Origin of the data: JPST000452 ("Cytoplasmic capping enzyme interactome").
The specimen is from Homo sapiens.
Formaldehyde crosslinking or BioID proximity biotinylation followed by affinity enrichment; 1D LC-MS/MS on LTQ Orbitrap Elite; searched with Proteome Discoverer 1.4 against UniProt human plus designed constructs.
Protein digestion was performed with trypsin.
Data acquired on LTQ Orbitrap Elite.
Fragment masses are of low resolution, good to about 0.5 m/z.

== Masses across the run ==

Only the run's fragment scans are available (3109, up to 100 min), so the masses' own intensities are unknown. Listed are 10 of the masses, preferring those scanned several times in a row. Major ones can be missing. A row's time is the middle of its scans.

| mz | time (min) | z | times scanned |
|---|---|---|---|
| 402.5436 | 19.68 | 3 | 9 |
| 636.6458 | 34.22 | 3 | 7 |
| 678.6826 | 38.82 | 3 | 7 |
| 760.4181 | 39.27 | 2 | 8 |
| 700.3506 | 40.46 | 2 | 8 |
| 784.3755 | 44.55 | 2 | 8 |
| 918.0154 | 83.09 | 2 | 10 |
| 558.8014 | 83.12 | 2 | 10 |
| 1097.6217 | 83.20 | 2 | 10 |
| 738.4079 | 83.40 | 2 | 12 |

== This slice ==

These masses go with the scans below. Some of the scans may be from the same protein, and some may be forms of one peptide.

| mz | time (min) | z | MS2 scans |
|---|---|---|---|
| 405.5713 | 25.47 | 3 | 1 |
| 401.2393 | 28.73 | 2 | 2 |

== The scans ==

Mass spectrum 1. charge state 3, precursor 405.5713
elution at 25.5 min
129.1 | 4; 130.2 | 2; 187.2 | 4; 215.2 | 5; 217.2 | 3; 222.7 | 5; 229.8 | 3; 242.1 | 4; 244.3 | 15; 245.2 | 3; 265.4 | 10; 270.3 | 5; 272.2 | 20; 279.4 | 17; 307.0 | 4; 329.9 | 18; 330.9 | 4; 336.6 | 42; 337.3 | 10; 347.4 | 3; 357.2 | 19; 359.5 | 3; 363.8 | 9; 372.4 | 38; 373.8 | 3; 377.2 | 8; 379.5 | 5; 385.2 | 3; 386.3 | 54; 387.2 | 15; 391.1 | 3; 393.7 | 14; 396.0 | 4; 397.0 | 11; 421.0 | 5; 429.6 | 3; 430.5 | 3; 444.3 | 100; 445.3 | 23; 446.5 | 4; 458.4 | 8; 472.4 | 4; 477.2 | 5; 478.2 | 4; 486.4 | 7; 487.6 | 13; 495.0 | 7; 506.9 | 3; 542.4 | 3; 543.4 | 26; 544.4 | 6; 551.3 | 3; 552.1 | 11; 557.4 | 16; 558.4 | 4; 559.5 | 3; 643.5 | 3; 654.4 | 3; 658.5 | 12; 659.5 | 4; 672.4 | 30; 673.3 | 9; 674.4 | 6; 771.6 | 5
Assignment: NELAETLALLK, very high
Protein: Remodeling and spacing factor 1 (RSF1, Q96T23)
Assigned peaks: 444.3 y(4), 486.4 y(9)++, 244.3 b(2), 357.2 b(3), 386.3 b(7)++, 377.2 b(7)-H2O++, 279.4 y(5)++ or b(5)++, 329.9 y(6)++ or b(6)++, 557.4 y(5) or b(5), 658.5 y(6) or b(6), 445.3 y(4) isotope

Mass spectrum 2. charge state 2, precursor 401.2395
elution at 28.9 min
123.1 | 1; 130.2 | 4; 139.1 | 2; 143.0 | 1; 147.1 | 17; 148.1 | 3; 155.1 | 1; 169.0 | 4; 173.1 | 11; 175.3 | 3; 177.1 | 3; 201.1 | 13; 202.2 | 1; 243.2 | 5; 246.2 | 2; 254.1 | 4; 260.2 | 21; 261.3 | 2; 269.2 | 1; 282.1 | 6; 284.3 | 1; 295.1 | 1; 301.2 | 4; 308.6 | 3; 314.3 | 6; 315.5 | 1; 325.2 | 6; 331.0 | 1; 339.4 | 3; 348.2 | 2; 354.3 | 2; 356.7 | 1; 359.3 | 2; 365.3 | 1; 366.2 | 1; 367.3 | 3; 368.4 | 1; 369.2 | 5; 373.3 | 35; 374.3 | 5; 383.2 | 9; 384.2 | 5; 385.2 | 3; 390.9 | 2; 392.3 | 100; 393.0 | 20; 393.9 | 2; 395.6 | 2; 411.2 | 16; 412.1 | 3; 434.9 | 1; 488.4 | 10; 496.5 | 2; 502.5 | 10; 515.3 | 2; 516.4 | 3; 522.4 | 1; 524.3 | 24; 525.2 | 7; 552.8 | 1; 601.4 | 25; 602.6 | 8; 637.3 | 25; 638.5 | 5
Assignment: EALELVK, low; alternatively EAEVLLK, low
Protein: Gamma-enolase (ENO2, P09104), if the peptide is right
Assigned peaks, taking the likeliest candidate: 147.1 y(1), 359.3 y(3), 488.4 y(4), 601.4 y(5), 201.1 b(2), 314.3 b(3), 130.2 y(1)-NH3, 637.3 b(6)-H2O, 173.1 a(2), 392.3 precursor-H2O++, 602.6 y(5) isotope

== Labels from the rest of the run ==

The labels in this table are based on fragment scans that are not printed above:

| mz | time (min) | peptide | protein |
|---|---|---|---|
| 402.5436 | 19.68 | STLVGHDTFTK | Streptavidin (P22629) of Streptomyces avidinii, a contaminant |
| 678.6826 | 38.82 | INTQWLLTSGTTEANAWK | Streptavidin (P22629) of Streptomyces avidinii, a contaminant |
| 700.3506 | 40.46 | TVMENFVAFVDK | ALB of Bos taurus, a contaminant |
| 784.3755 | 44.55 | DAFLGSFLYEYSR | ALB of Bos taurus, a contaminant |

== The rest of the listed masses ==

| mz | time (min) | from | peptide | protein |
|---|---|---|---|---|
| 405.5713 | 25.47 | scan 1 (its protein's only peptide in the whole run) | NELAETLALLK | RSF1 (rests on one peptide) |
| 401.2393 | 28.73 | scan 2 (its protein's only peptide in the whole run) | EALELVK (only a guess) | ENO2, if the peptide is right (rests on one peptide) |
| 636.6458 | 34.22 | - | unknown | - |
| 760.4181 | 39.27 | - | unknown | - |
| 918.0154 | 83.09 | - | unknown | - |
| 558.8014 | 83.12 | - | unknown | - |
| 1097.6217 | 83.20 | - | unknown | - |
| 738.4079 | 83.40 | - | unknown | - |